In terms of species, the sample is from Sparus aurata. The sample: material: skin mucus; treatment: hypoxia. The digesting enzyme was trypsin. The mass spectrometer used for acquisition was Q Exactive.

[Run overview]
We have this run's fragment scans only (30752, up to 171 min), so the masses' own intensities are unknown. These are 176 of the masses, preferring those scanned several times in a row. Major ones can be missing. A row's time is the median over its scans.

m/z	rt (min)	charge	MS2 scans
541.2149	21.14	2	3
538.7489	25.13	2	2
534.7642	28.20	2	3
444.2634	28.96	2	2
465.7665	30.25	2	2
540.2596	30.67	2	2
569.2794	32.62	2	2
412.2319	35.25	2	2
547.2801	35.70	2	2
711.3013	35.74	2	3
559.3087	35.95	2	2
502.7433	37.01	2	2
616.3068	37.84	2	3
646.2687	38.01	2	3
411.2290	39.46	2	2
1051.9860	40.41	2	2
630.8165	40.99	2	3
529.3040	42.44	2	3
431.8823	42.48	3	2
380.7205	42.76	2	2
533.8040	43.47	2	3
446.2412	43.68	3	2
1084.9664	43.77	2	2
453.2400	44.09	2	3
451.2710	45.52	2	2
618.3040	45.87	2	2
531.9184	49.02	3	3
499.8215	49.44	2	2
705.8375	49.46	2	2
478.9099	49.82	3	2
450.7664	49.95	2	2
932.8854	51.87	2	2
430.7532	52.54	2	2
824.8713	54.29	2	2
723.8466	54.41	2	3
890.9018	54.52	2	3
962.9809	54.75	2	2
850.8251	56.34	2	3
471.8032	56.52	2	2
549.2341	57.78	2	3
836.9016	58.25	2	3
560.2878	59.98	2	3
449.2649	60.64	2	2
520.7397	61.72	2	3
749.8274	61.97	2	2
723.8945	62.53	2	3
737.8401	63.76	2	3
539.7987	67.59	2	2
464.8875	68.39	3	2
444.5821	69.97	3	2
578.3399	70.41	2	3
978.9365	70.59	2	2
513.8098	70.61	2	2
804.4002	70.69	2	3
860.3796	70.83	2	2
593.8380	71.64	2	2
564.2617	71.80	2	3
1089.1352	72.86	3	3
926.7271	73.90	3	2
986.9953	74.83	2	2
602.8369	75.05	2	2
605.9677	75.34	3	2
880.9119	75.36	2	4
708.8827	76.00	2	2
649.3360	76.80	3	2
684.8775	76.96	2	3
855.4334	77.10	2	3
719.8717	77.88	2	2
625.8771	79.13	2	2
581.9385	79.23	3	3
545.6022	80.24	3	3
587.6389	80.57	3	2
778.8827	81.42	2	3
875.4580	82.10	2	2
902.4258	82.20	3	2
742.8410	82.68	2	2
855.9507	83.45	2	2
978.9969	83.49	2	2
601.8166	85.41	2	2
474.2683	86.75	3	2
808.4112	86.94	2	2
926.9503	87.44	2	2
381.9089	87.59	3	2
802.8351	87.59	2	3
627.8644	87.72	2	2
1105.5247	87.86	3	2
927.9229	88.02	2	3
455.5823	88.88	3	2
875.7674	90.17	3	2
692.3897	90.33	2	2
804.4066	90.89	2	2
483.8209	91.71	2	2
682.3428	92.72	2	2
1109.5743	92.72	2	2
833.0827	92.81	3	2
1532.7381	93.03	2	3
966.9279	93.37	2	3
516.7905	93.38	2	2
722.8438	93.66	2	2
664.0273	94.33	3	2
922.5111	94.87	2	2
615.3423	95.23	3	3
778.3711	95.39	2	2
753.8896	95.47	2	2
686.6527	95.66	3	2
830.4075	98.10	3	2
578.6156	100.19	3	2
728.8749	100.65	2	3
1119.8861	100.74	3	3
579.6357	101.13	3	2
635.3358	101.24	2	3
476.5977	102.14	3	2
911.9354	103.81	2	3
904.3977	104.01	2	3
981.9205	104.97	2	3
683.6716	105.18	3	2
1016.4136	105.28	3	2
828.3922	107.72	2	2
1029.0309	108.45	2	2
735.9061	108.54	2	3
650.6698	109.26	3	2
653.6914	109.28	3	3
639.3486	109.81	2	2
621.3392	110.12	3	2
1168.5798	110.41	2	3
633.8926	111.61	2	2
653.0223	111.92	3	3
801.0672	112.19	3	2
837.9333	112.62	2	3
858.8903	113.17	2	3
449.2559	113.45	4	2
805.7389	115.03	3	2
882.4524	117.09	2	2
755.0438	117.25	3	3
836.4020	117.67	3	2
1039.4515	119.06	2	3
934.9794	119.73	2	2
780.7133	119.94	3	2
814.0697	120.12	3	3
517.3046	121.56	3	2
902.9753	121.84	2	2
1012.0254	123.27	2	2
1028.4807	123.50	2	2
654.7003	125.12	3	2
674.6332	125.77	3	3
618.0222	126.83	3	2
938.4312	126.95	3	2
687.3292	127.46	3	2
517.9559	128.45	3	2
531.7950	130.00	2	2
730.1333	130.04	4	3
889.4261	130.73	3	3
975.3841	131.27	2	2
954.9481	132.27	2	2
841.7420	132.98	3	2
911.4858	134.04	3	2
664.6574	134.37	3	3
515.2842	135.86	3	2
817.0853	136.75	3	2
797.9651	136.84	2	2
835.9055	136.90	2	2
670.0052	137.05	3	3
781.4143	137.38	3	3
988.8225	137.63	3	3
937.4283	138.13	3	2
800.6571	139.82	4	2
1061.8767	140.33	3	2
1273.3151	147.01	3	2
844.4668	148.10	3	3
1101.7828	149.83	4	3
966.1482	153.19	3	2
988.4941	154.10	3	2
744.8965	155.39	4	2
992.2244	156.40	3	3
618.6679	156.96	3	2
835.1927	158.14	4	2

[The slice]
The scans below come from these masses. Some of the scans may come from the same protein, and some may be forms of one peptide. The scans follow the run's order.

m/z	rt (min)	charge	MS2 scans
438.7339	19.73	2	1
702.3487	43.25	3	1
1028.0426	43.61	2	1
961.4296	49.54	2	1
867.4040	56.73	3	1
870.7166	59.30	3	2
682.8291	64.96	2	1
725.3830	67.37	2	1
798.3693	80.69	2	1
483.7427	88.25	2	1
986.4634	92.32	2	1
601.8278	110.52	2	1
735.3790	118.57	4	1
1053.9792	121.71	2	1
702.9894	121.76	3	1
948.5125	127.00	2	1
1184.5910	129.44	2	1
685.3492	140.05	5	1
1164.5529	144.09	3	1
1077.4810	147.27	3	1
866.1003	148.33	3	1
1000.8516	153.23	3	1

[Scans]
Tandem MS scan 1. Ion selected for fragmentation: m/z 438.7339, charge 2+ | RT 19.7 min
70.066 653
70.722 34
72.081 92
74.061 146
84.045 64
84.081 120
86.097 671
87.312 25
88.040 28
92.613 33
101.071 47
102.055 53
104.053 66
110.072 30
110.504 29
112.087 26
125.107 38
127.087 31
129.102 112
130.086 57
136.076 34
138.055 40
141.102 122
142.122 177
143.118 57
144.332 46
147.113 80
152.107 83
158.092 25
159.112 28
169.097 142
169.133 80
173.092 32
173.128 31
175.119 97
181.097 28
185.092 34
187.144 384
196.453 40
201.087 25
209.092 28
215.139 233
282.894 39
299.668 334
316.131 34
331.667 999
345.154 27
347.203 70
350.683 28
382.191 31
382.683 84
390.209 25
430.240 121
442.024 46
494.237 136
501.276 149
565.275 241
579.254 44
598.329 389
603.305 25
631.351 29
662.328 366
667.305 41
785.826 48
Annotated peaks: no ion series assigned
Candidate: unassigned

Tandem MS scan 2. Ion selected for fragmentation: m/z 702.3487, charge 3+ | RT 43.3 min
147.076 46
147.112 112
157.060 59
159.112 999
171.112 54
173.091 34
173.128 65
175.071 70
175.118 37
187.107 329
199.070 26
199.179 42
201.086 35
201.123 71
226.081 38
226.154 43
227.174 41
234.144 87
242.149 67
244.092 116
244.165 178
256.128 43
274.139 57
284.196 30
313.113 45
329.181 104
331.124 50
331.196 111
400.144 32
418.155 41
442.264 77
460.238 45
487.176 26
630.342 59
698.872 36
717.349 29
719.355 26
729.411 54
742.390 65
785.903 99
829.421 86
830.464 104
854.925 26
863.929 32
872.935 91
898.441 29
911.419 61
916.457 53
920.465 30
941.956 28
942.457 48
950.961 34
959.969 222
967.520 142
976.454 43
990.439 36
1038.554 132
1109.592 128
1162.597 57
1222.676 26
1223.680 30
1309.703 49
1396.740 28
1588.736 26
Annotated peaks: 147.112: y1 +K; 244.165: y2 +P; 331.196: y3 +S; 460.238: y4 +E; 630.342: y6 +AV; 729.411: y7 +V; 830.464: y8 +T; 967.520: y9 +H; 1038.554: y10 +A; 1109.592: y11 +A; 1222.676: y12 +L; 1309.703: y13 +S; 1396.740: y14 +S; 698.872: y14++; 742.390: y15++ +S; 785.903: y16++ +S; 829.421: y17++ +S; 872.935: y18++ +S; 916.457: y19++ +S; 959.969: y20++ +S; 187.107: b2 +SV; 274.139: b3 +S; 226.154: y2-H2O; 863.929: y18-H2O++; 950.961: y20-H2O++; 256.128: b3-H2O; 159.112: a2; 147.076: int. SS-CO; 157.060: int. SS-H2O; 171.112: int. VA; 173.128: int. SL-CO; 175.071: int. SS; 201.123: int. SL; 1223.680: y12 13C
Candidate: SVSSSSSSSSLAAHTVAVESPK
Certainty: 0.99
Could also be: none found
Protein: ASPSCR1 tether for SLC2A4, UBX domain containing (aspscr1, A0A671TLF3)

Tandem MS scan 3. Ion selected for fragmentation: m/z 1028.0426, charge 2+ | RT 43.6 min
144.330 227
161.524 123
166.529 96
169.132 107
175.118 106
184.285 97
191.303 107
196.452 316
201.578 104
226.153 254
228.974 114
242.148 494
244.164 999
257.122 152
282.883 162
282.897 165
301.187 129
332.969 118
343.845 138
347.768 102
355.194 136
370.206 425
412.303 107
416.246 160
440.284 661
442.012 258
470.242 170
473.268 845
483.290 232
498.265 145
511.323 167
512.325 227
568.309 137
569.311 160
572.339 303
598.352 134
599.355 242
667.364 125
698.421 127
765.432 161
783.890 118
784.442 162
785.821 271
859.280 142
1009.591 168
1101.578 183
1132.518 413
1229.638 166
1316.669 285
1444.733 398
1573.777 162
Annotated peaks: 416.246: y4; 473.268: y5 +G; 572.339: y6 +V; 1101.578: y11; 1229.638: y12 +Q; 1316.669: y13 +S; 1444.733: y14 +Q; 242.148: b2 +IQ; 370.206: b3 +Q; 483.290: b4 +L; 301.187: y3-H2O; 355.194: int. VGPT; 498.265: int. QQLQ
Candidate: IQQLQQSQQSSQVVGPTKA
Certainty: 0.99
Could also be: none found
Protein: Prefoldin subunit 5 (PFDN5, A0A671W2N2)

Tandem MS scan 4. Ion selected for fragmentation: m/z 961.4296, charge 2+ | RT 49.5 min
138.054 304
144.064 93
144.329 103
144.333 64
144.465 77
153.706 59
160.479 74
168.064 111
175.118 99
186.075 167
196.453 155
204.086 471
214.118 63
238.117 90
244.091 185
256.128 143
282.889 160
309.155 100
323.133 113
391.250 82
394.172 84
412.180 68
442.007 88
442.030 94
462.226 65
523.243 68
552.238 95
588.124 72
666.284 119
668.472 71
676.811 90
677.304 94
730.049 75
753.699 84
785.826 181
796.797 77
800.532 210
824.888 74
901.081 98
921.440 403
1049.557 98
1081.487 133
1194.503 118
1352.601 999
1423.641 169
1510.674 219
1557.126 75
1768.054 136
Annotated peaks: 175.118: y1 +R; 1081.487: y11; 1352.601: y14 +PSS; 676.811: y14++; 1423.641: y15 +A; 1510.674: y16 +S; 244.091: b2 +EN; 412.180: b4 +PA; 323.133: b3-H2O; 394.172: b4-H2O; 552.238: b6-H2O; 238.117: int. PAS-H2O; 256.128: int. PAS
Candidate: ENPASAPSSSASDAGSLSMR
Certainty: 0.90
Could also be: none found
Protein: TSC22 domain family, member 1 (A0A671WNG2)

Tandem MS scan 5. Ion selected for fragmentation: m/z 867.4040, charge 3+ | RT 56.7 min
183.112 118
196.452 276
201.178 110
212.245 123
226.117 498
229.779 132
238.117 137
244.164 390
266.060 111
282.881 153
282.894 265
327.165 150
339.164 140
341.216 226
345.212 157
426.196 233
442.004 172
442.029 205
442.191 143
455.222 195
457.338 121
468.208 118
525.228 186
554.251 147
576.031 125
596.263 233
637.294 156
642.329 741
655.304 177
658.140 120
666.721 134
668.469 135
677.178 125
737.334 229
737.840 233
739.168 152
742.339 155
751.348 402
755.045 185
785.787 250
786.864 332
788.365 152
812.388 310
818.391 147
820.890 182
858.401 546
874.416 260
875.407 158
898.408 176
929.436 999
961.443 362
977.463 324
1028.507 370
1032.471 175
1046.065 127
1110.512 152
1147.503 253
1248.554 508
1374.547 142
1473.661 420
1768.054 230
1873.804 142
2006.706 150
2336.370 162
Annotated peaks: 244.164: y2 +PK; 345.212: y3 +T; 874.416: y8; 961.443: y9 +S; 1032.471: y10 +A; 1147.503: y11 +D; 1248.554: y12 +T; 1473.661: y14 +PQ; 737.334: y14++; 455.222: b5-H2O; 327.165: int. QTP; 426.196: int. PAEQ; 442.191: int. PQTD; 554.251: int. PAEQQ; 655.304: int. PAEQQT; 737.840: y14++ 13C
Candidate: TGLSNPAEQQTPQTDASGDVEETPK
Certainty: 0.90
Could also be: none found
Protein: Probable RNA polymerase II nuclear localization protein SLC7A6OS (slc7a6os, A0A671TG78)

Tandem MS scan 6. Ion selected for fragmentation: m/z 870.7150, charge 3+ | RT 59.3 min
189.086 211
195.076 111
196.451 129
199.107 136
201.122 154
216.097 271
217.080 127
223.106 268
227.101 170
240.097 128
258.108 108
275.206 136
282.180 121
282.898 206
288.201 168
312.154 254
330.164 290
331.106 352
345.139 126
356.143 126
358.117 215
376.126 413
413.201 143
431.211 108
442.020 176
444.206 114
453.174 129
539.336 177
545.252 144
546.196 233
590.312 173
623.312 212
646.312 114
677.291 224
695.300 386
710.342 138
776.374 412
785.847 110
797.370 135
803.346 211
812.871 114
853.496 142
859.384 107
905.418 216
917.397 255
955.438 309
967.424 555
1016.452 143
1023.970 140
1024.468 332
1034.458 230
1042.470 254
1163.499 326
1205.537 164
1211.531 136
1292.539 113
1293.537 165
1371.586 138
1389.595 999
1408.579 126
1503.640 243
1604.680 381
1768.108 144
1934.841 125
Annotated peaks: 275.206: y2 +KK; 590.312: y5 +EDA; 776.374: y7 +GE; 905.418: y8 +E; 1034.458: y9 +E; 1163.499: y10 +E; 1292.539: y11 +E; 1389.595: y12 +P; 695.300: y12++; 1503.640: y13 +N; 1604.680: y14 +T; 859.384: y15++ +I; 967.424: y17++ +TD; 1023.970: y18++ +I; 1211.531: y21++ +C[+57.0215]SQ; 189.086: b2 +ST; 677.291: b6; 444.206: y8-H2O++; 1016.452: y9-H2O; 1371.586: y12-H2O; 331.106: b3-H2O; 546.196: b5-H2O; 199.107: int. PE-CO; 216.097: int. SQ; 217.080: int. TD; 227.101: int. PE; 312.154: int. ITD-H2O; 330.164: int. ITD; 356.143: int. PEE; 358.117: int. C[+57.0215]SQ-H2O; 376.126: int. C[+57.0215]SQ; 431.211: int. TDIT; 1024.468: y18++ 13C; 1293.537: y11 13C
Candidate: STC[+57.0215]SQITDITNPEEEEGEEDAKK
Certainty: 0.99
Could also be: none found
Protein: Family with sequence similarity 114 member A2 (FAM114A2, A0A671TT18)

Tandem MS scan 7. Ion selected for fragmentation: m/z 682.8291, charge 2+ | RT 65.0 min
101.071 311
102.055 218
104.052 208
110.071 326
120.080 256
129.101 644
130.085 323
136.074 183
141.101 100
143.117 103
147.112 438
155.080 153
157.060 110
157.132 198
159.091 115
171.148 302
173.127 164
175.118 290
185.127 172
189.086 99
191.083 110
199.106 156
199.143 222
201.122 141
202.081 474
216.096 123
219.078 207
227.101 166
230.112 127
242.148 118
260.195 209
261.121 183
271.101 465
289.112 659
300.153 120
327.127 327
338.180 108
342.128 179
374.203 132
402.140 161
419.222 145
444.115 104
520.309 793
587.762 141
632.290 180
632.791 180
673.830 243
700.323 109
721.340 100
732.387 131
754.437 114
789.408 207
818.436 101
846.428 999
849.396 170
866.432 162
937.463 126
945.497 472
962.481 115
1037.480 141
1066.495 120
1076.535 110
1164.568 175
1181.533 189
Annotated peaks: 147.112: y1 +K; 260.195: y2 +L; 520.309: y4 +PY; 732.387: y6 +PD; 789.408: y7 +G; 846.428: y8 +G; 945.497: y9 +V; 1076.535: y10 +M; 202.081: b2 +SN; 289.112: b3 +S; 129.101: y1-H2O; 130.085: y1-NH3; 271.101: b3-H2O; 402.140: b4-H2O; 155.080: int. GP; 191.083: int. SM-CO; 219.078: int. SM; 261.121: int. PY; 327.127: int. GGPD; 374.203: int. PYL; 104.052: imm(M); 136.074: imm(Y)
Candidate: SNSMVGGPDPYLK
Certainty: 0.99
Could also be: none found
Protein: Protein argonaute-4 (EIF2C4, A0A671VC32)

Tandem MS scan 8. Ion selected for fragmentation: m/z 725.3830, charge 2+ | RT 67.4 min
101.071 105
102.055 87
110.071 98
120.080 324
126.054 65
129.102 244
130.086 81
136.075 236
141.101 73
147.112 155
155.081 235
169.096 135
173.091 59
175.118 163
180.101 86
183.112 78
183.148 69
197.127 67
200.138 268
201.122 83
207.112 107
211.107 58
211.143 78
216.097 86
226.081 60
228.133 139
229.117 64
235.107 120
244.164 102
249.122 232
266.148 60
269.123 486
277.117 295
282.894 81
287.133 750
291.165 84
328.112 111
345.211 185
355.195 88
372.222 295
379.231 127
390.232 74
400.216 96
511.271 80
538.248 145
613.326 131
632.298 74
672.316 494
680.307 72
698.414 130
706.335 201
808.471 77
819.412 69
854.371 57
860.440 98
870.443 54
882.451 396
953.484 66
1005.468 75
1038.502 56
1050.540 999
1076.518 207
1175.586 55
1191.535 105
Annotated peaks: 147.112: y1 +K; 345.211: y3 +PT; 672.316: y6 +PDD; 882.451: y8 +PL; 953.484: y9 +A; 1050.540: y10 +P; 173.091: b2 +AT; 287.133: b3 +N; 400.216: b4 +I; 129.102: y1-H2O; 130.086: y1-NH3; 155.081: b2-H2O; 269.123: b3-H2O; 372.222: a4; 266.148: int. PAP; 328.112: int. PDD; 379.231: int. IPAP; 538.248: int. PLPDD
Candidate: ATNIPAPLPDDPTK
Certainty: 0.99
Could also be: none found
Protein: Dynactin subunit 4 (DCTN4, A0A671U0D3)

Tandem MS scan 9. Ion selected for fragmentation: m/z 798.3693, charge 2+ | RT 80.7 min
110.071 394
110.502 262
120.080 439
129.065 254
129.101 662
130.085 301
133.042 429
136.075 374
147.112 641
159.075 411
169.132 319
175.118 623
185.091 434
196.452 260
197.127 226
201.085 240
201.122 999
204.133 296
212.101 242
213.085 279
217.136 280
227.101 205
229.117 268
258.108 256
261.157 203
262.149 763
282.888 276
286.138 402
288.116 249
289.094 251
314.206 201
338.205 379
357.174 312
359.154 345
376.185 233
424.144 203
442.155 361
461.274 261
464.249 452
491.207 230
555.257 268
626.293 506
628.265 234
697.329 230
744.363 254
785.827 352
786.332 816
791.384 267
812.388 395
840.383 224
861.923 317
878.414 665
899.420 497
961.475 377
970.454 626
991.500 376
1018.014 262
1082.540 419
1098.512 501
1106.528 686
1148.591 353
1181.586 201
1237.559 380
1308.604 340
Annotated peaks: 175.118: y1 +R; 262.149: y2 +S; 791.384: y7; 878.414: y8 +S; 991.500: y9 +L; 1106.528: y10 +D; 1237.559: y11 +M; 1308.604: y12 +A; 159.075: b2 +TG; 288.116: b3 +E; 359.154: b4 +A; 258.108: int. GEA
Candidate: TGEAMDLSEATLDSR
Certainty: 0.90
Could also be: none found
Protein: Canopy FGF signaling regulator 2 (cnpy2, A0A671YKH9)

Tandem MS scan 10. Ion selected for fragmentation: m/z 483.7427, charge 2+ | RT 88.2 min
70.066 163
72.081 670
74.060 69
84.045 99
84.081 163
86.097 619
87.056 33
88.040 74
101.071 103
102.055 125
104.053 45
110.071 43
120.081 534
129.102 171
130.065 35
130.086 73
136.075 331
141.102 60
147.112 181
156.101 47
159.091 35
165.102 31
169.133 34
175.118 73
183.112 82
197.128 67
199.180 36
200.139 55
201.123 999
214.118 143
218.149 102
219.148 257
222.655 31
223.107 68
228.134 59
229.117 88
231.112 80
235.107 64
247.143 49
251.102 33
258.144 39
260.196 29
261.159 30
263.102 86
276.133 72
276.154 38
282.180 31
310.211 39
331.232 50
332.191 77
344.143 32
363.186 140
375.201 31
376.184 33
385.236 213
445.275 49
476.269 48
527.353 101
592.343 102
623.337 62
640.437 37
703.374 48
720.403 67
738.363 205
Annotated peaks: 147.112: y1 +K; 276.154: y2 +E; 363.186: y3 +S; 476.269: y4 +L; 623.337: y5 +F; 738.363: y6 +D; 229.117: b2 +DI; 344.143: b3 +D; 129.102: y1-H2O; 130.086: y1-NH3; 258.144: y2-H2O; 88.040: a1; 201.123: a2; 235.107: int. DF-CO; 261.159: int. FL; 263.102: int. DF; 376.184: int. IDF; 84.045: imm(E-H2O); 84.081: imm(K-NH3); 86.097: imm(L/I); 102.055: imm(E); 120.081: imm(F)
Candidate: DIDFLSEK
Certainty: 0.99
Could also be: none found
Protein: Inosine-5'-monophosphate dehydrogenase (IMPDH, A0A671VQF1)
Probably co-isolated: VFQFLNAK/2 at m/z 483.77, with 218.149: y2; 247.143: b2; 332.191: y3; 375.201: b3; 445.275: y4; 592.343: y5; 720.403: y6

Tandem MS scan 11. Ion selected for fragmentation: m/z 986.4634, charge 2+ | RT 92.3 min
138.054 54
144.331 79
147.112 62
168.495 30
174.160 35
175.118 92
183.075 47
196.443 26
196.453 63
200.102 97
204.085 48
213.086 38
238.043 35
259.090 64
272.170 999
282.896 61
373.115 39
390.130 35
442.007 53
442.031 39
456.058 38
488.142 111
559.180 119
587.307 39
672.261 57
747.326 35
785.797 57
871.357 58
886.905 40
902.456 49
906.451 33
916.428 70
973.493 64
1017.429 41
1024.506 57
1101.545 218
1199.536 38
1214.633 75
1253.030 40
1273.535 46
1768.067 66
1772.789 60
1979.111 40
Annotated peaks: 175.118: y1 +R; 272.170: y2 +P; 587.307: y5 +SLD; 902.456: y8 +SEV; 973.493: y9 +A; 1101.545: y11 +GA; 1214.633: y12 +L; 1772.789: y17; 886.905: y17++; 200.102: b2 +AQ; 871.357: b8; 183.075: b2-NH3; 213.086: int. PD; 373.115: int. PDC[+57.0215]; 488.142: int. PDC[+57.0215]D; 559.180: int. PDC[+57.0215]DA; 672.261: int. PDC[+57.0215]DAL
Candidate: AQPDC[+57.0215]DALGAASEVSLDPR
Certainty: 0.90
Could also be: none found
Protein: Hyccin PI4KA lipid kinase complex subunit 1 (HYCC1, A0A671WEX7)

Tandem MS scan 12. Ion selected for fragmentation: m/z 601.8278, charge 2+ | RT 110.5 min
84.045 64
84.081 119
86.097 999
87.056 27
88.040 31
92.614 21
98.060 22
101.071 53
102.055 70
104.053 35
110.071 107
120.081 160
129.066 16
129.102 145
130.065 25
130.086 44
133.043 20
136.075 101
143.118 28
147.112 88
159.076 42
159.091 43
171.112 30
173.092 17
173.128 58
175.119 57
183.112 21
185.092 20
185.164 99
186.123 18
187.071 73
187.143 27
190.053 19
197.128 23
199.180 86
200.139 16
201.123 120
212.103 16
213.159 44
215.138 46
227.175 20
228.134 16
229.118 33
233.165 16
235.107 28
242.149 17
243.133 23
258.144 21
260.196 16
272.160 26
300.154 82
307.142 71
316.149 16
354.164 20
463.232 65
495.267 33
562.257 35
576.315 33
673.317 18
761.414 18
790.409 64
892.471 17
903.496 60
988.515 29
Annotated peaks: 147.112: y1 +K; 307.142: y2 +C[+57.0215]; 463.232: y4 +GV; 576.315: y5 +I; 790.409: y7 +DV; 903.496: y8 +I; 187.071: b2 +DA; 300.154: b3 +I; 129.102: y1-H2O; 130.086: y1-NH3; 88.040: a1; 159.076: a2; 272.160: a3; 143.118: int. IG-CO; 171.112: int. IG; 185.164: int. VI-CO; 199.180: int. II-CO; 201.123: int. ID-CO; 213.159: int. VI; 227.175: int. II; 229.118: int. ID; 84.081: imm(K-NH3); 86.097: imm(L/I); 133.043: imm(C(cam))
Candidate: DAIIDVIGVC[+57.0215]K
Certainty: 0.99
Could also be: none found
Protein: Replication protein A subunit (RPA1, A0A671U3L2)

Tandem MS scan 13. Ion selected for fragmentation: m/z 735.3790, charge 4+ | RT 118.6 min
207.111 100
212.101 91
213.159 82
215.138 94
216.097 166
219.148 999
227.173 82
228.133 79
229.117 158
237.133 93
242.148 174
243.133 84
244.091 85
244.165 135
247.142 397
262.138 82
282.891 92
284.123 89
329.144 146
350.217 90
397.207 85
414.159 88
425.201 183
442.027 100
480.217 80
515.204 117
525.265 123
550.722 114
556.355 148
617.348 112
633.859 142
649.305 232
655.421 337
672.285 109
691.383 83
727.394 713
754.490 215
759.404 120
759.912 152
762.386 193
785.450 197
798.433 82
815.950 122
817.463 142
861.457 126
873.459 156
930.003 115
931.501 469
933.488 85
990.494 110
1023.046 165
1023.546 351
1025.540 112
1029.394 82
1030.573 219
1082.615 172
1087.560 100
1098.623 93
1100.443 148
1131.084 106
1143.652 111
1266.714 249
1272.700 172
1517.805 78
Annotated peaks: 244.165: y2 +PK; 556.355: y5 +GRV; 655.421: y6 +V; 219.148: y6+++; 754.490: y7 +V; 1098.623: y10 +TNE; 1266.714: y12 +PA; 633.859: y12++; 1517.805: y14 +HN; 759.404: y14++; 815.950: y15++ +I; 873.459: y16++ +D; 930.003: y17++ +L; 1023.046: y18++ +W; 1087.560: y19++ +E; 1131.084: y20++ +S; 247.142: b2 +FV; 480.217: int. DIHN; 759.912: y14++ 13C; 1023.546: y18++ 13C
Candidate: FVESNTSEWLDIHNPATNEVVGRVPK
Certainty: 0.90
Could also be: none found
Protein: Methylmalonate-semialdehyde/malonate-semialdehyde dehydrogenase [acylating], mitochondrial (ALDH6A1, A0A671YPH3)

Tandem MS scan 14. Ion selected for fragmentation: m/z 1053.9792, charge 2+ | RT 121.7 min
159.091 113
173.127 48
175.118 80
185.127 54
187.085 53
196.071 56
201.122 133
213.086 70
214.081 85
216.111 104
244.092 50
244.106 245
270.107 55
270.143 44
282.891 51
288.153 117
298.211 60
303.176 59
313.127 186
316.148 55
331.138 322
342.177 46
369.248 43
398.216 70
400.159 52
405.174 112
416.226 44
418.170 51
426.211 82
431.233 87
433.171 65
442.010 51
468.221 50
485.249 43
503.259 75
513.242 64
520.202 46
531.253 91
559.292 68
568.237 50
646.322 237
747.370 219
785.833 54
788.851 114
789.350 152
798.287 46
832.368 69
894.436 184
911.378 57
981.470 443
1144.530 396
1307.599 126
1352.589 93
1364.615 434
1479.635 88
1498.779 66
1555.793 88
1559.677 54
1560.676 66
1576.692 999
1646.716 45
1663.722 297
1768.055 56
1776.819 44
Annotated peaks: 175.118: y1 +R; 303.176: y2 +Q; 431.233: y3 +Q; 559.292: y4 +Q; 646.322: y5 +S; 747.370: y6 +T; 894.436: y7 +F; 981.470: y8 +S; 1144.530: y9 +Y; 1307.599: y10 +Y; 1364.615: y11 +G; 1479.635: y12 +D; 1576.692: y13 +P; 788.851: y13++; 1663.722: y14 +S; 832.368: y14++; 1776.819: y15 +L; 244.106: b2 +GW; 331.138: b3 +S; 531.253: b5 +LS; 1559.677: y13-NH3; 313.127: b3-H2O; 426.211: b4-H2O; 513.242: b5-H2O; 216.111: a2; 503.259: a5; 173.127: int. SL-CO; 201.122: int. SL; 213.086: int. PD; 270.107: int. PDG; 270.143: int. SLS-H2O; 288.153: int. SLS; 433.171: int. PDGY; 159.091: imm(W); 789.350: y13++ 13C; 1560.676: y13-NH3 13C
Candidate: GWSLSPDGYYSFTSQQQR
Certainty: 0.99
Could also be: none found
Protein: 26S proteasome non-ATPase regulatory subunit 8 (PSMD8, A0A671XM59)

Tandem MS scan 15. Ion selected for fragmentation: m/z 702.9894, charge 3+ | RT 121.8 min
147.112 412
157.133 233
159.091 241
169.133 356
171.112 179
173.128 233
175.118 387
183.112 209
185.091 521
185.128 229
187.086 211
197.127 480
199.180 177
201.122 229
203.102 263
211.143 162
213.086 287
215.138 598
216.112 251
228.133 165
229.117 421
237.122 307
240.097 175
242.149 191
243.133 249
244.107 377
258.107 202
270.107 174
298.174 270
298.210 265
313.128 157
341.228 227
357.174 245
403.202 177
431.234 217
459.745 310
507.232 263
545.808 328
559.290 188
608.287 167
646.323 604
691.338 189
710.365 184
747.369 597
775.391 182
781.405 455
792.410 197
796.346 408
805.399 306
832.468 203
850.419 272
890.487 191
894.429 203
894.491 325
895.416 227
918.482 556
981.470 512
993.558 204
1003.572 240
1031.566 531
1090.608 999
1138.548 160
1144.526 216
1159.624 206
Same neutral mass as scan 14, in a different charge state and at about the same time. Recurring here: scan 14's y1, y3, y4, y5, y6, y7, y8 and y9.
Annotated peaks: 175.118: y1 +R; 431.234: y3 +QQ; 559.290: y4 +Q; 646.323: y5 +S; 747.369: y6 +T; 894.429: y7 +F; 981.470: y8 +S; 1144.526: y9 +Y; 244.107: b2 +GW; 313.128: b3-H2O; 216.112: a2; 270.107: int. PDG; 298.174: int. LSP; 159.091: imm(W)
Candidate: GWSLSPDGYYSFTSQQQR
Certainty: 0.99
Could also be: none found
Protein: 26S proteasome non-ATPase regulatory subunit 8 (PSMD8, A0A671XM59)

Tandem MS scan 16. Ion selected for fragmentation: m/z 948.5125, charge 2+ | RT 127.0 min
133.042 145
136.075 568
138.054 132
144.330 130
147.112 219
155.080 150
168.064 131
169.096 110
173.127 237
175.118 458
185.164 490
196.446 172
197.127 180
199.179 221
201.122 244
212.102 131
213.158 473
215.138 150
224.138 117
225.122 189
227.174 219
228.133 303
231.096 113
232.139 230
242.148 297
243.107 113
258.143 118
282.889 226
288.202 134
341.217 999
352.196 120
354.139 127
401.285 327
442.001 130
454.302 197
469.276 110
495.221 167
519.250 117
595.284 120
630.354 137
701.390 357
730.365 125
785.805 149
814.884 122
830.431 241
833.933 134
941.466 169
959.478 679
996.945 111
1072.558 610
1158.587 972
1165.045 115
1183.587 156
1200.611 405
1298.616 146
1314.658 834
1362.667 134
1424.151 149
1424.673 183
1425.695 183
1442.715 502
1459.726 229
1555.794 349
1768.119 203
Annotated peaks: 175.118: y1 +R; 288.202: y2 +L; 401.285: y3 +L; 630.354: y5 +ND; 701.390: y6 +A; 830.431: y7 +E; 959.478: y8 +E; 1072.558: y9 +L; 1200.611: y10 +Q; 1314.658: y11 +N; 1442.715: y12 +Q; 1555.794: y13 +L; 213.158: b2 +IV; 341.217: b3 +Q; 454.302: b4 +L; 941.466: y8-H2O; 1183.587: y10-NH3; 1425.695: y12-NH3; 185.164: a2; 199.179: int. LL-CO; 227.174: int. LL; 228.133: int. VQ; 242.148: int. QL; 243.107: int. QN; 469.276: int. VQLQ
Candidate: IVQLQNQLEEANDLLR
Certainty: 0.99
Could also be: none found
Protein: Rho-associated protein kinase (ROCK1, A0A671XTD3)

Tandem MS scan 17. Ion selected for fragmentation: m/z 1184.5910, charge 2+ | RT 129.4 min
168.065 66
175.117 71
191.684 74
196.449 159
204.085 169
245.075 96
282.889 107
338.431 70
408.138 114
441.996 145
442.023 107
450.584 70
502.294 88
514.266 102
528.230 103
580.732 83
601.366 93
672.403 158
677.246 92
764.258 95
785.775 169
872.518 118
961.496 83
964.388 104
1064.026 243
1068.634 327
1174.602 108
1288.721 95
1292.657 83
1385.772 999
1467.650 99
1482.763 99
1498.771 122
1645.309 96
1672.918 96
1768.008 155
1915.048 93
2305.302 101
Annotated peaks: no ion series assigned
Candidate: not identified

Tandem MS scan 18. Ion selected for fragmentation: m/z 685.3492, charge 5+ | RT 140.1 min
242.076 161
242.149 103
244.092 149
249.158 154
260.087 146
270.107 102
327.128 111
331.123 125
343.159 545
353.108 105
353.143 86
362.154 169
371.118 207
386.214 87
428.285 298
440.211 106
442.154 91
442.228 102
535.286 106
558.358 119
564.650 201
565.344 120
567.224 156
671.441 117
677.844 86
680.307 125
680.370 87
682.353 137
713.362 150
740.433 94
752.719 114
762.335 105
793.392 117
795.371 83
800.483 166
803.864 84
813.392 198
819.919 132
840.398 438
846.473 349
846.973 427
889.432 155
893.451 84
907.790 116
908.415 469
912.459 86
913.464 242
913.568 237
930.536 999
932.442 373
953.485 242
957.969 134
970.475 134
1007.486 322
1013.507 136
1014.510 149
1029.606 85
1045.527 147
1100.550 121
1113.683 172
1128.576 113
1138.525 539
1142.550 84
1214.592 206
Annotated peaks: 428.285: y4; 565.344: y5 +H; 680.370: y6 +D; 840.398: y7 +C[+57.0215]; 953.485: y8 +I; 1100.550: y9 +F; 1214.592: y10 +N; 889.432: y16++; 957.969: y17++ +H; 1014.510: y18++ +I; 913.464: y25+++
Candidate: LLQDSGAPDGTINIIHGQHAAVNFIC[+57.0215]DHPAIK
Certainty: 0.90
Could also be: none found
Protein: Methylmalonate-semialdehyde/malonate-semialdehyde dehydrogenase [acylating], mitochondrial (ALDH6A1, A0A671YPH3)
Probably co-isolated: MVMVDLLC[+57.0215]EMK/2 at m/z 684.82, with 362.154: b3; 567.224: y4; 680.307: y5; 793.392: y6; 908.415: y7; 1007.486: y8; 1138.525: y9

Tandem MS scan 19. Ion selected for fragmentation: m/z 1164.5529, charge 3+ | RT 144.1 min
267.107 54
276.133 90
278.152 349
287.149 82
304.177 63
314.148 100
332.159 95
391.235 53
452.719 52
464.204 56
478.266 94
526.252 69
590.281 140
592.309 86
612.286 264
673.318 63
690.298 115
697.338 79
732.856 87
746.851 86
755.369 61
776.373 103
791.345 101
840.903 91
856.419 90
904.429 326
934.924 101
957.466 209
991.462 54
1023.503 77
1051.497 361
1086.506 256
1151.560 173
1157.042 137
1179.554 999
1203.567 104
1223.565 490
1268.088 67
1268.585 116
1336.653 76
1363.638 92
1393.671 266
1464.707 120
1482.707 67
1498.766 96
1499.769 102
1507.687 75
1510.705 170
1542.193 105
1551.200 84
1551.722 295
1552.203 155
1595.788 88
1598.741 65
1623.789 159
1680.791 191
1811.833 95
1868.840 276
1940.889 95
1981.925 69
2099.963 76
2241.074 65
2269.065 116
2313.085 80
Annotated peaks: 278.152: y2 +MK; 391.235: y3 +I; 478.266: y4 +S; 592.309: y5 +N; 755.369: y6 +Y; 856.419: y7 +T; 957.466: y8 +T; 1086.506: y9 +E; 1223.565: y10 +H; 612.286: y10++; 1336.653: y11 +I; 1393.671: y12 +G; 697.338: y12++; 1464.707: y13 +A; 732.856: y13++; 776.373: y14++ +S; 1868.840: y17 +GME; 934.924: y17++; 1981.925: y18 +I; 991.462: y18++; 2313.085: y21 +PSF; 1157.042: y21++; 304.177: b2 +FR; 464.204: b3 +C[+57.0215]; 690.298: b5 +PE; 791.345: b6 +T; 904.429: b7 +L; 452.719: b7++; 1051.497: b8 +F; 526.252: b8++; 1179.554: b9 +Q; 590.281: b9++; 1363.638: b11 +PS; 1510.705: b12 +F; 1623.789: b13 +I; 840.903: b14++ +G; 1940.889: b16 +ME; 2269.065: b20; 1203.567: b21++ +H; 1268.088: b22++ +E; 1507.687: b26++; 1551.200: b27++ +S; 287.149: b2-NH3; 673.318: b11-H2O++; 746.851: b12-H2O++; 1542.193: b27-H2O++; 1598.741: b28-H2O++; 1023.503: a8; 1151.560: a9; 1482.707: a12; 1595.788: a13; 2241.074: a20; 267.107: int. HE; 276.133: int. FQ; 314.148: int. PSF-H2O; 332.159: int. PSF; 1268.585: b22++ 13C
Candidate: FRC[+57.0215]PETLFQPSFIGMESAGIHETTYNSIMK
Certainty: 0.99
Could also be: none found
Protein: Actin, non-muscle 6.2 (LOC115581364, A0A671UDE5)

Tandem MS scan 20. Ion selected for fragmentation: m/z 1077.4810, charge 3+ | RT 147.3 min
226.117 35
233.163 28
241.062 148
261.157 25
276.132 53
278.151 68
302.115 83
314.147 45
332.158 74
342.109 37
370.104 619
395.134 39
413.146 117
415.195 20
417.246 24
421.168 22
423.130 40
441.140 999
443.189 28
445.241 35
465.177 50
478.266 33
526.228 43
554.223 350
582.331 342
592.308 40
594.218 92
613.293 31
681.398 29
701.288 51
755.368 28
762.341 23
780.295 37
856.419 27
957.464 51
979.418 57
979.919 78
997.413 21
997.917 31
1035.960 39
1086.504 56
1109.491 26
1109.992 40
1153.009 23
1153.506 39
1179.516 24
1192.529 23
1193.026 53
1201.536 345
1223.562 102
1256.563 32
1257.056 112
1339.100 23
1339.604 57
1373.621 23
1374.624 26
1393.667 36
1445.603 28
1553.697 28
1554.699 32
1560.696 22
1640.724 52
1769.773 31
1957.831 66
Annotated peaks: 278.151: y2 +MK; 478.266: y4 +SI; 592.308: y5 +N; 755.368: y6 +Y; 856.419: y7 +T; 957.464: y8 +T; 1086.504: y9 +E; 1223.562: y10 +H; 1393.667: y12 +GI; 1553.697: y13 +C[+57.0215]; 1640.724: y14 +S; 1769.773: y15 +E; 1957.831: y17 +GM; 979.418: y17++; 1035.960: y18++ +L; 1109.491: y19++ +F; 1153.009: y20++ +S; 1201.536: y21++ +P; 1339.100: y23++ +FQ; 241.062: b2 +C[+39.9949]P; 370.104: b3 +E; 441.140: b4 +A; 554.223: b5 +L; 701.288: b6 +F; 1192.529: y21-H2O++; 1193.026: y21-NH3++; 1257.056: y22-NH3++; 423.130: b4-H2O; 1256.563: b11-NH3; 342.109: a3; 413.146: a4; 526.228: a5; 226.117: int. QP; 233.163: int. LF-CO; 261.157: int. LF; 276.132: int. FQ; 314.147: int. PSF-H2O; 332.158: int. PSF; 445.241: int. PSFL; 979.919: y17++ 13C; 1109.992: y19++ 13C; 1153.506: y20++ 13C; 1339.604: y23++ 13C; 1554.699: y13 13C
Candidate: C[+39.9949]PEALFQPSFLGMESC[+57.0215]GIHETTYNSIMK
Certainty: 0.75
Could also be: none found
Protein: a variant or close relative of Actin, non-muscle 6.2 (LOC115581364, A0A671UDE5), if the peptide is right

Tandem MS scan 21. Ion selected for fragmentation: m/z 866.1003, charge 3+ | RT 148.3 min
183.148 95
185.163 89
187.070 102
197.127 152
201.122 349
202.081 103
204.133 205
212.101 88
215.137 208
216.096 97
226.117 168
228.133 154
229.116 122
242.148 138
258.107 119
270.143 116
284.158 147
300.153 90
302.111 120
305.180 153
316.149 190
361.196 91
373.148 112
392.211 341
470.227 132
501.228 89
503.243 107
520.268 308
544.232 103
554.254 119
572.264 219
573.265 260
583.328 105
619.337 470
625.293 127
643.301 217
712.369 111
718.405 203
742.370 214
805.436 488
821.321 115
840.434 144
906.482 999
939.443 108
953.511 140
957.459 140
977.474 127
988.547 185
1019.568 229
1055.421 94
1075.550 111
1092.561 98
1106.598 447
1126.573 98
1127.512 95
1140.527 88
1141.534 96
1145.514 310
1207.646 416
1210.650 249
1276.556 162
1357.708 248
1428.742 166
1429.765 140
Annotated peaks: 204.133: y2 +GK; 305.180: y3 +T; 392.211: y4 +S; 520.268: y5 +Q; 619.337: y6 +V; 718.405: y7 +V; 805.436: y8 +S; 906.482: y9 +T; 1019.568: y10 +L; 1106.598: y11 +S; 1207.646: y12 +T; 242.148: b3 +VAA; 501.228: b6 +DGS; 572.264: b7 +A; 643.301: b8 +A; 742.370: b9 +V; 957.459: b12 +GSA; 1145.514: b14 +MG; 1276.556: b15 +M; 503.243: y5-NH3; 554.254: b7-H2O; 625.293: b8-H2O; 939.443: b12-H2O; 1127.512: b14-H2O; 187.070: int. AD; 197.127: int. LT-H2O; 201.122: int. SL; 215.137: int. LT; 216.096: int. QS; 228.133: int. VQ; 258.107: int. AAD
Candidate: VAADGSAAVGSAMGMLTSLTSVVQSTGK
Certainty: 0.99
Could also be: none found
Protein: Family with sequence similarity 114 member A2 (FAM114A2, A0A671TT18)

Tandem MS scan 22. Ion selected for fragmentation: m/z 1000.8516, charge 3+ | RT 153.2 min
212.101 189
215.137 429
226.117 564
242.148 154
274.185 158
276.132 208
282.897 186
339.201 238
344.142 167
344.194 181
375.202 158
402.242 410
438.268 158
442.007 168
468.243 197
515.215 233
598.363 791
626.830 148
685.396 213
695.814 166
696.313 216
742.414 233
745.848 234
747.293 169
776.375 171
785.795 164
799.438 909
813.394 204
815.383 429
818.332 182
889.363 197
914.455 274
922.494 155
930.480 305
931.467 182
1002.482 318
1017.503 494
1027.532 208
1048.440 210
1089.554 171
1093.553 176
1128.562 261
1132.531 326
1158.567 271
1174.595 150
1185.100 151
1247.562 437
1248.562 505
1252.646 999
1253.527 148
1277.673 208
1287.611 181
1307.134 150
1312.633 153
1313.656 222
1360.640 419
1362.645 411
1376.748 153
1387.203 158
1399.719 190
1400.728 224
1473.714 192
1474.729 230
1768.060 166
Annotated peaks: 815.383: y7; 1252.646: y12; 626.830: y12++; 1399.719: y13 +F; 215.137: b2 +TI; 813.394: b8; 914.455: b9 +T; 1027.532: b10 +L; 1174.595: b11 +F; 1400.728: y13 13C
Candidate: TILDDPSATLFQADLFPGALVYFGSDVK
Certainty: 0.90
Could also be: none found
Protein: ASPSCR1 tether for SLC2A4, UBX domain containing (aspscr1, A0A671TLF3)

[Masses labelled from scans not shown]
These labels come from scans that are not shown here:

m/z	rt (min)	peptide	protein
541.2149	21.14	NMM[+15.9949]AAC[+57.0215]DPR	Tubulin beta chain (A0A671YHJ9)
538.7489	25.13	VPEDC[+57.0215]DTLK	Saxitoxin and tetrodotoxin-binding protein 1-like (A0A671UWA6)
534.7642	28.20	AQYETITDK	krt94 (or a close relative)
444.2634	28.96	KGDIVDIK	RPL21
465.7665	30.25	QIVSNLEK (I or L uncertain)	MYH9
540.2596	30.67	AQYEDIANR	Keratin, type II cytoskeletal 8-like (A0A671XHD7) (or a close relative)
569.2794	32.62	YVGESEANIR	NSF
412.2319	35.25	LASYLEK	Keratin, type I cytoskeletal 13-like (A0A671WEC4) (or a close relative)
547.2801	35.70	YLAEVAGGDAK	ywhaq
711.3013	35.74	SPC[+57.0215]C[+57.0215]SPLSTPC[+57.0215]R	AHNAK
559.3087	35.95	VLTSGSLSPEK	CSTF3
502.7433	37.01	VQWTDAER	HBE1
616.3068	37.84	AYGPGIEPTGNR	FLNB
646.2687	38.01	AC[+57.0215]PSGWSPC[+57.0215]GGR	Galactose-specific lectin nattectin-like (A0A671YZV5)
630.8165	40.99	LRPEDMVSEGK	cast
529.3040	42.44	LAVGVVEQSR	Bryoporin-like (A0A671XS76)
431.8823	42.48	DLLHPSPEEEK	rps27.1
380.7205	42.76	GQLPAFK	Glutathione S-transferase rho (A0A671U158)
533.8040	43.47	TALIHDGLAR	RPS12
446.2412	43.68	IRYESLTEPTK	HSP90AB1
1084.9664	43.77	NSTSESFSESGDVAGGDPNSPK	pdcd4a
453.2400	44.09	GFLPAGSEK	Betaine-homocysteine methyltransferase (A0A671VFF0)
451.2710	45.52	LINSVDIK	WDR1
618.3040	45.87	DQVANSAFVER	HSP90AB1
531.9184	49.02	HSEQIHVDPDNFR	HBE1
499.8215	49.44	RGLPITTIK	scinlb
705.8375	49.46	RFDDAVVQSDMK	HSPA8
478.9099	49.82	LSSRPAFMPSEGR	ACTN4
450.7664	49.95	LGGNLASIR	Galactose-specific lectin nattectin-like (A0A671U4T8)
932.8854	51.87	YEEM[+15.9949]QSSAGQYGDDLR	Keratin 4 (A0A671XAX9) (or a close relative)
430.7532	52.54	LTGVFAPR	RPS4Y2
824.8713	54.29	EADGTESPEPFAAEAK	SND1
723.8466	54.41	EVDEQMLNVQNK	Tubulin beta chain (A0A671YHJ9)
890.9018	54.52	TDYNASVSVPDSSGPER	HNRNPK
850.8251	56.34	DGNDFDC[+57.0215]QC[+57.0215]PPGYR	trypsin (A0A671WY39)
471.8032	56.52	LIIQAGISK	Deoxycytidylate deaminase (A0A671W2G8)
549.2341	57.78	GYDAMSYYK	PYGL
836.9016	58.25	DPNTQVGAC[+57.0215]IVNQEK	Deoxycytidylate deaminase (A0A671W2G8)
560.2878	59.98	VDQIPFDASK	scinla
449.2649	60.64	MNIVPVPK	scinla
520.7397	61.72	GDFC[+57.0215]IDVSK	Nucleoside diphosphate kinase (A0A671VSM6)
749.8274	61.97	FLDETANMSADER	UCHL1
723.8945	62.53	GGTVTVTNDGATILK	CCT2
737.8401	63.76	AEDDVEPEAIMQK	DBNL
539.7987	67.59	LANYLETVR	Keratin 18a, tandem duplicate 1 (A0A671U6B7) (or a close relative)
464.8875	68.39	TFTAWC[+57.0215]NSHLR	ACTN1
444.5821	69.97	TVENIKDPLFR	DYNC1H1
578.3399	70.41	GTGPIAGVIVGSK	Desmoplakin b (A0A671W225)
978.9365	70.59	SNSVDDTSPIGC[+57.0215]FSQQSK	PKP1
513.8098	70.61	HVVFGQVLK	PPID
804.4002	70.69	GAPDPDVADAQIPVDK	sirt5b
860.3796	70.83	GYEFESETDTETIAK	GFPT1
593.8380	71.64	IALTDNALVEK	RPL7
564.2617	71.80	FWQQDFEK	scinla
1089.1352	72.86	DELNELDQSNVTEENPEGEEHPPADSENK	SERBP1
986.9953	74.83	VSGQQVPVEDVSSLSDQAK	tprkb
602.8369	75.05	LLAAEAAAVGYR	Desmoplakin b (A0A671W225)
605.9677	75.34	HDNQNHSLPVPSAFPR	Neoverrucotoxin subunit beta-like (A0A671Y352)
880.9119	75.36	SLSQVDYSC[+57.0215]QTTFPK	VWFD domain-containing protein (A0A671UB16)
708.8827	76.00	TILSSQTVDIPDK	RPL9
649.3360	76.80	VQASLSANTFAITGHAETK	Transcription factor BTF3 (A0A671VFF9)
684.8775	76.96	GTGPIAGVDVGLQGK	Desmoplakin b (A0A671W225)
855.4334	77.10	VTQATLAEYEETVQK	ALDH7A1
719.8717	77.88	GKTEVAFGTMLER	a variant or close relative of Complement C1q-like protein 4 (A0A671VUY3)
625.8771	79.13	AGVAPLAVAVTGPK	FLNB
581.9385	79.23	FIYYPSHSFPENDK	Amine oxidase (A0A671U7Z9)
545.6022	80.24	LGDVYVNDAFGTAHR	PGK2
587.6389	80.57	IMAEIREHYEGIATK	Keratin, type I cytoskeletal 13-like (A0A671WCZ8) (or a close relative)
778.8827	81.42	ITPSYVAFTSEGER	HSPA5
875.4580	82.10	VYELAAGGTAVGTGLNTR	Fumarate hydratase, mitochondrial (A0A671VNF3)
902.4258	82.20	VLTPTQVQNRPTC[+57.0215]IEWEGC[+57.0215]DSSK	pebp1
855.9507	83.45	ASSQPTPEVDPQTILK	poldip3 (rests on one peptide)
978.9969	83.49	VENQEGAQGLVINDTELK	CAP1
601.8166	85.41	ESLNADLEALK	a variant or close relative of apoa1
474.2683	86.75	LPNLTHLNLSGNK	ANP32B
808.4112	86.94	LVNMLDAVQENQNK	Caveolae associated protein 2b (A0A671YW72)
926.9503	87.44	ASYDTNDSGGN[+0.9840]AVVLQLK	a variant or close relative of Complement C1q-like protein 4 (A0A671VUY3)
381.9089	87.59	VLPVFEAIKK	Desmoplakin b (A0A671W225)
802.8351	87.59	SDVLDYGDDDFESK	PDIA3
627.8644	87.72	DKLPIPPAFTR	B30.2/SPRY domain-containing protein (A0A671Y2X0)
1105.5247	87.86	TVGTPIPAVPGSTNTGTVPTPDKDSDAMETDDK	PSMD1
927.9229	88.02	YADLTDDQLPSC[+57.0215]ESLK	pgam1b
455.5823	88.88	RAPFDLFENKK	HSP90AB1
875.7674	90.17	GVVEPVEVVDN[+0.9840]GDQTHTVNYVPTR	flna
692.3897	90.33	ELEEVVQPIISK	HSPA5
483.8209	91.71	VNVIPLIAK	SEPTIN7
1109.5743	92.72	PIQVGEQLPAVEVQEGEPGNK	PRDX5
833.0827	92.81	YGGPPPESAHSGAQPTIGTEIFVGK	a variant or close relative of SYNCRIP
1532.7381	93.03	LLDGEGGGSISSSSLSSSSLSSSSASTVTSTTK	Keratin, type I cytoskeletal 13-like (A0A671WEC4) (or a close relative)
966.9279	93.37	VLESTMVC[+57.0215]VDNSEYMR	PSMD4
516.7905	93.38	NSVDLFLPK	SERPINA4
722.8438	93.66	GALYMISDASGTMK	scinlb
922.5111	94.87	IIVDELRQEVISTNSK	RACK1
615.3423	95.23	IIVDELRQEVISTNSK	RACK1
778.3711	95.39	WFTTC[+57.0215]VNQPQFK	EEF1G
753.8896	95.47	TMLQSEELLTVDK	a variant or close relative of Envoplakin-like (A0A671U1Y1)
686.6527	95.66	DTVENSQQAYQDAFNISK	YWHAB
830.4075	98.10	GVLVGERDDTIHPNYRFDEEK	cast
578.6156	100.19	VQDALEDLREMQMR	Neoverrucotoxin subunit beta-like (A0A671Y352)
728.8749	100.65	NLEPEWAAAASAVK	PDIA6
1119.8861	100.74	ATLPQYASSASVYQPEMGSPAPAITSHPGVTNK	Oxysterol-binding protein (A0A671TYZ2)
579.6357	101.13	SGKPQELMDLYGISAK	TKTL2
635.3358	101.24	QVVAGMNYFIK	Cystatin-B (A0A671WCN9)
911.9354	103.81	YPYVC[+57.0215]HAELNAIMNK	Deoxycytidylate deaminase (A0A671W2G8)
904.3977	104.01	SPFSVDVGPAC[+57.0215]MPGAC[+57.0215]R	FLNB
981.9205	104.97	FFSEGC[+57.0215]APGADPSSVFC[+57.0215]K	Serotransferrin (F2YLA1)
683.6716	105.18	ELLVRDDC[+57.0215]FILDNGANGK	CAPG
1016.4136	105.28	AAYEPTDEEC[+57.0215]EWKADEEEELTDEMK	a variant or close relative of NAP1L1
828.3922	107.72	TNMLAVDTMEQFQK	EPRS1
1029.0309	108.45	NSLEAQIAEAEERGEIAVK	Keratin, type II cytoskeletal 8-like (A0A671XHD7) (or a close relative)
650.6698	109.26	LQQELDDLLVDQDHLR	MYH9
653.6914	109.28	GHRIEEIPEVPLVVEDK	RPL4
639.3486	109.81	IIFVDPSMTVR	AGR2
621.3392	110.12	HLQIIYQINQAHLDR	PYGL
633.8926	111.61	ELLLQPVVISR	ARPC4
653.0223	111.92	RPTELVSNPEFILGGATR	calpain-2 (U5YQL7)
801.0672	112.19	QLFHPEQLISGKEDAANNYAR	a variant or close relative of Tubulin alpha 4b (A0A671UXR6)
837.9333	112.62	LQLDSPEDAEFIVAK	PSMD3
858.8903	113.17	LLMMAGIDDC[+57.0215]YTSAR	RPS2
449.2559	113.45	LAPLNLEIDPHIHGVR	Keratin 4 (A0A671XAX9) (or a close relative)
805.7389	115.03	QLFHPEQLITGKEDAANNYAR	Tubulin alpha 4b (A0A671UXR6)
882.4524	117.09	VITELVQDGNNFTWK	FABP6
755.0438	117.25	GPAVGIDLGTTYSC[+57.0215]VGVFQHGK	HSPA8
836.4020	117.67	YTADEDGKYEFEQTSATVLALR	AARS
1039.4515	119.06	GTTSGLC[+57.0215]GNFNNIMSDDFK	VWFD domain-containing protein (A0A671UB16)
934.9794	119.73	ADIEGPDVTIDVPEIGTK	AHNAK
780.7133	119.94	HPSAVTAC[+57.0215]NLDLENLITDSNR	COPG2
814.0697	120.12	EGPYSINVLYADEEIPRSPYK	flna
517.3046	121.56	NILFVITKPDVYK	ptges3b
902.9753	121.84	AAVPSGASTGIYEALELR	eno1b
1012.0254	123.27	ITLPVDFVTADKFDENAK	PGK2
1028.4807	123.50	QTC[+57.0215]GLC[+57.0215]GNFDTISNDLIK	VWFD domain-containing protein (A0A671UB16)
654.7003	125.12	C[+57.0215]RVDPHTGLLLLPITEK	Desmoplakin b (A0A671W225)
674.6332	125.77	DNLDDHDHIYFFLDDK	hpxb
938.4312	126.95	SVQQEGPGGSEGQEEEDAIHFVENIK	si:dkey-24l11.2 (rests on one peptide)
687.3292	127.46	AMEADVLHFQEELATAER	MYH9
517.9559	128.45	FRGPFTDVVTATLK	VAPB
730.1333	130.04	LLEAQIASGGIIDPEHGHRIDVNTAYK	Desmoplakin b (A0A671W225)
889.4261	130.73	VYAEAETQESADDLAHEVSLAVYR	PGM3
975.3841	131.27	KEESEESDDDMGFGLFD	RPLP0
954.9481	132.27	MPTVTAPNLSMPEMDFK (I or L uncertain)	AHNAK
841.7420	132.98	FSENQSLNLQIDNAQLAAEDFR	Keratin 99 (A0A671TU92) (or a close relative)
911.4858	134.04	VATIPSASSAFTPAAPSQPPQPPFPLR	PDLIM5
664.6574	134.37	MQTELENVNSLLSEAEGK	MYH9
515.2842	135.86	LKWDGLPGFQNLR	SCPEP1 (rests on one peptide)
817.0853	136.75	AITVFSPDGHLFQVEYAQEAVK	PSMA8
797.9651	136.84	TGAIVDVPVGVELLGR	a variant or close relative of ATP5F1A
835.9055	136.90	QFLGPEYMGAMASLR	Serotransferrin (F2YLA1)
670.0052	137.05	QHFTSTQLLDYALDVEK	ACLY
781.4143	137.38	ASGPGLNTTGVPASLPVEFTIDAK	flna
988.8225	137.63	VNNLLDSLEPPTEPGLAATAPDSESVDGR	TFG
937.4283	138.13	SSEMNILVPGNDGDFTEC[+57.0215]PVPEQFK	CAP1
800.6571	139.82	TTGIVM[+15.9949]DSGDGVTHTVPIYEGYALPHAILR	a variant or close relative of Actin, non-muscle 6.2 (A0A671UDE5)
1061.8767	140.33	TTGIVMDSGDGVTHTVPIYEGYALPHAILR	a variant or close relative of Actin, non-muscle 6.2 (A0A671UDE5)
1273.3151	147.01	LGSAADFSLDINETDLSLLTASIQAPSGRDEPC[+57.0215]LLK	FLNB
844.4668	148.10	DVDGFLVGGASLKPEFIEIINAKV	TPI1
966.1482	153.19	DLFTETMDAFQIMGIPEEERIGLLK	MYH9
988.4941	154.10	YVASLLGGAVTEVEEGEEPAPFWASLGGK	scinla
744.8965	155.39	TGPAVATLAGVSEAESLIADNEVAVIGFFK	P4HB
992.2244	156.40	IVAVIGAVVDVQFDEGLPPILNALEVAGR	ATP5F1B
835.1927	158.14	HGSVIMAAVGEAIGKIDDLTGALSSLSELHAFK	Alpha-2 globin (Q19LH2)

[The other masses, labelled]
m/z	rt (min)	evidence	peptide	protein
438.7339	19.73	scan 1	unknown	-
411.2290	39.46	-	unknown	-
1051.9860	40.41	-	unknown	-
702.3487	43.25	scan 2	SVSSSSSSSSLAAHTVAVESPK	aspscr1
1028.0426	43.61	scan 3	IQQLQQSQQSSQVVGPTKA	PFDN5
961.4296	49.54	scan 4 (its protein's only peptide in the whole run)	ENPASAPSSSASDAGSLSMR	TSC22 domain family, member 1 (A0A671WNG2) (rests on one peptide)
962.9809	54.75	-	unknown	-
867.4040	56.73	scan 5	TGLSNPAEQQTPQTDASGDVEETPK	slc7a6os
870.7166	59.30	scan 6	STC[+57.0215]SQITDITNPEEEEGEEDAKK	FAM114A2
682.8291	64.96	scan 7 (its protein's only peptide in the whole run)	SNSMVGGPDPYLK	EIF2C4 (rests on one peptide)
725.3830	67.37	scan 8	ATNIPAPLPDDPTK	DCTN4
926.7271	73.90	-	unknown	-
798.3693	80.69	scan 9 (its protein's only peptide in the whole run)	TGEAMDLSEATLDSR	cnpy2 (rests on one peptide)
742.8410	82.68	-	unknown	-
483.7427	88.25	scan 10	DIDFLSEK	IMPDH
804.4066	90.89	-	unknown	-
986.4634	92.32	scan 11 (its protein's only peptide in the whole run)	AQPDC[+57.0215]DALGAASEVSLDPR	HYCC1 (rests on one peptide)
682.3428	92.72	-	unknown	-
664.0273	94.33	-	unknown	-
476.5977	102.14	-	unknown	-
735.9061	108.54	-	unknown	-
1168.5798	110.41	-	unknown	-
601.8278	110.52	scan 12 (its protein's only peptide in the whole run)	DAIIDVIGVC[+57.0215]K	RPA1 (rests on one peptide)
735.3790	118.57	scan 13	FVESNTSEWLDIHNPATNEVVGRVPK	ALDH6A1
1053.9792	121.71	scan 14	GWSLSPDGYYSFTSQQQR	PSMD8
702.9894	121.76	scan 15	GWSLSPDGYYSFTSQQQR	PSMD8
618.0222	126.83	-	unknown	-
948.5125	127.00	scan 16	IVQLQNQLEEANDLLR	ROCK1
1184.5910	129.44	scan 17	unknown	-
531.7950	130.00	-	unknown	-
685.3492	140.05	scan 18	LLQDSGAPDGTINIIHGQHAAVNFIC[+57.0215]DHPAIK	ALDH6A1
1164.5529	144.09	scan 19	FRC[+57.0215]PETLFQPSFIGMESAGIHETTYNSIMK	Actin, non-muscle 6.2 (A0A671UDE5)
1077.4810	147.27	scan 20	C[+39.9949]PEALFQPSFLGMESC[+57.0215]GIHETTYNSIMK (uncertain)	a variant or close relative of Actin, non-muscle 6.2 (A0A671UDE5), if the peptide is right
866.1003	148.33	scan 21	VAADGSAAVGSAMGMLTSLTSVVQSTGK	FAM114A2
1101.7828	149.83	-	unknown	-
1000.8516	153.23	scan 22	TILDDPSATLFQADLFPGALVYFGSDVK	aspscr1
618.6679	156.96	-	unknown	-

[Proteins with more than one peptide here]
- Scans 2 and 22: 2 peptides of ASPSCR1 tether for SLC2A4, UBX domain containing (aspscr1, A0A671TLF3). These scans cover residues 318-339 and 496-523 of its 613 residues.
- Scans 6 and 21: 2 peptides of Family with sequence similarity 114 member A2 (FAM114A2, A0A671TT18). These scans cover residues 149-176 and 348-370 of its 492 residues.
- Scans 13 and 18: 2 peptides of Methylmalonate-semialdehyde/malonate-semialdehyde dehydrogenase [acylating], mitochondrial (ALDH6A1, A0A671YPH3). These scans cover residues 38-63 and 214-245 of its 525 residues.